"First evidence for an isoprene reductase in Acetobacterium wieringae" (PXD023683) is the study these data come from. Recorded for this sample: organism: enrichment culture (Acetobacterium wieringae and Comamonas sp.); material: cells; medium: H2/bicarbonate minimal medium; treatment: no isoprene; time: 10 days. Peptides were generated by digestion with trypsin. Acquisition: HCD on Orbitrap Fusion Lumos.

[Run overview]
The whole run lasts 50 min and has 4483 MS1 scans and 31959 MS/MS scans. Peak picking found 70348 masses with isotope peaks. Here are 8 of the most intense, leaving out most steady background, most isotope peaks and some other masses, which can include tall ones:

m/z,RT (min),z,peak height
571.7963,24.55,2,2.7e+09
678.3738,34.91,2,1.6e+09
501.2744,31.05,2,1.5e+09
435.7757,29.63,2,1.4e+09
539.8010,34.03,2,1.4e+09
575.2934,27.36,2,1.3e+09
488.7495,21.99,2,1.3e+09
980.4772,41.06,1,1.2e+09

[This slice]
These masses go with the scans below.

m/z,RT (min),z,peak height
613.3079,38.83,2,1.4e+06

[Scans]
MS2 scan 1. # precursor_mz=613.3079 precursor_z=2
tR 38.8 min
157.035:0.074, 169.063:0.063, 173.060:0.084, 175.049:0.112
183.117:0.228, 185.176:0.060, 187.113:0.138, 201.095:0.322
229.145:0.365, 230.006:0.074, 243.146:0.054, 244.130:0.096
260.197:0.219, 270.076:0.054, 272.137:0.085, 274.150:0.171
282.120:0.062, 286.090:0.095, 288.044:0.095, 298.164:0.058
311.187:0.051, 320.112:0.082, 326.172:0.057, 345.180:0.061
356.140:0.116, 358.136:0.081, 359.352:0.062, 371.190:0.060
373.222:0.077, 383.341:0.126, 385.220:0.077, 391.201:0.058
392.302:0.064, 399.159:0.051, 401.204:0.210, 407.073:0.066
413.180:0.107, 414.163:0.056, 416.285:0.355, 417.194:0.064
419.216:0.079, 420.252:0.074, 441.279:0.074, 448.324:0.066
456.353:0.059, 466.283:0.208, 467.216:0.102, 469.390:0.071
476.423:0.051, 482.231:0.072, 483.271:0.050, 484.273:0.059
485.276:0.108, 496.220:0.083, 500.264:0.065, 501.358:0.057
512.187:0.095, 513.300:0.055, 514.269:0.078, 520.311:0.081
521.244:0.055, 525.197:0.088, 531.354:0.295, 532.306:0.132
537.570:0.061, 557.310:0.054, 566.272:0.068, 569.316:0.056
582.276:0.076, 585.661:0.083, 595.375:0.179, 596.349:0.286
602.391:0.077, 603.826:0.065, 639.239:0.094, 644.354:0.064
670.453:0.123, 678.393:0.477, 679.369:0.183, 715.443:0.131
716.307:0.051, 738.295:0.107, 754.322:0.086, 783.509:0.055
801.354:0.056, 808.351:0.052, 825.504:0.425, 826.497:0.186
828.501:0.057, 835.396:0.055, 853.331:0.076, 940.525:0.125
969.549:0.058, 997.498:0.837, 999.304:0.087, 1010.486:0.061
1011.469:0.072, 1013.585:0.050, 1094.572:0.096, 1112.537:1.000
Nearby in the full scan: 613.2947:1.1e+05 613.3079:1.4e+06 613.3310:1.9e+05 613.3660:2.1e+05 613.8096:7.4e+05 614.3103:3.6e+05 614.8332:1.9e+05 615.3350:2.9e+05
Assignments: 260.20 -> y2 +LK, 416.29 -> y4 +GV, 678.39 -> y6 +FD, 997.50 -> y9 +GDF, 1112.54 -> y10 +D, 513.30 -> y5-H2O, 525.20 -> internal DFFD
Assignment: LDGDFFDGVLK
Confidence: 0.99
Alternatives: none

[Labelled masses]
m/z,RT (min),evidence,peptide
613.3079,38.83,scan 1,LDGDFFDGVLK